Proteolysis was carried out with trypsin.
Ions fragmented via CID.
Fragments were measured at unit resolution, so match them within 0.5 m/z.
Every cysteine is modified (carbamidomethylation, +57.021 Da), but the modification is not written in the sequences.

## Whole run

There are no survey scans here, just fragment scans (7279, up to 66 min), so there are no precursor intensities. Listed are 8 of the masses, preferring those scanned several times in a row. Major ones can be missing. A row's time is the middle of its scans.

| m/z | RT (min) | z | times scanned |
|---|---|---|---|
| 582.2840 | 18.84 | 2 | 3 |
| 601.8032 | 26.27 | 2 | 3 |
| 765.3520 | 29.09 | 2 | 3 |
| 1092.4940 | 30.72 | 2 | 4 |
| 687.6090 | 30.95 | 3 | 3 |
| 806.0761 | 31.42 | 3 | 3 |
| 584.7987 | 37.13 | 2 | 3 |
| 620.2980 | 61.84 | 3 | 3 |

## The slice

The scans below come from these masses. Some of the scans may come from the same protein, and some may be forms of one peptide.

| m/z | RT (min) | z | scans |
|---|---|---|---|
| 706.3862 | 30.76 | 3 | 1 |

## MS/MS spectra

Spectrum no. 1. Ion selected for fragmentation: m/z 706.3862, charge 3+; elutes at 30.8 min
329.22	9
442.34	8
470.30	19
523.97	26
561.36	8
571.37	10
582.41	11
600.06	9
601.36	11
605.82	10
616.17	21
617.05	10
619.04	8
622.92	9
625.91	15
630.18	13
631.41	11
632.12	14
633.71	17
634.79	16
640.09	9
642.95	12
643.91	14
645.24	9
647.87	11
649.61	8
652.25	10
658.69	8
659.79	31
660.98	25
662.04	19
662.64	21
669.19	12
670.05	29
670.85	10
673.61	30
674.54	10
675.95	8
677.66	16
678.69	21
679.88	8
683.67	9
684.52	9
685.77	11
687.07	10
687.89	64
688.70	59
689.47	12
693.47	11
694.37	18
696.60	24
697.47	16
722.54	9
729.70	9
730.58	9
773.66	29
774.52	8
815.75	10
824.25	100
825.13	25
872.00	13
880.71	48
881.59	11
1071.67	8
Identified fragments: nothing assigned
Matches: unidentified

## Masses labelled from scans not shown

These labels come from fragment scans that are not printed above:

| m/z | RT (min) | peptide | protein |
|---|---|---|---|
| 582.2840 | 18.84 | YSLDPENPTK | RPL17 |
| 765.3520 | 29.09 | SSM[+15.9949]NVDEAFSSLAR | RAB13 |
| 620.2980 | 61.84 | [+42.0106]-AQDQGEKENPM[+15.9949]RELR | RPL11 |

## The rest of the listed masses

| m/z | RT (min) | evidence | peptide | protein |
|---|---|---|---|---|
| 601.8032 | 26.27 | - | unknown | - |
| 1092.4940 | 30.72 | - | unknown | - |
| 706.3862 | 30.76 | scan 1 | unknown | - |
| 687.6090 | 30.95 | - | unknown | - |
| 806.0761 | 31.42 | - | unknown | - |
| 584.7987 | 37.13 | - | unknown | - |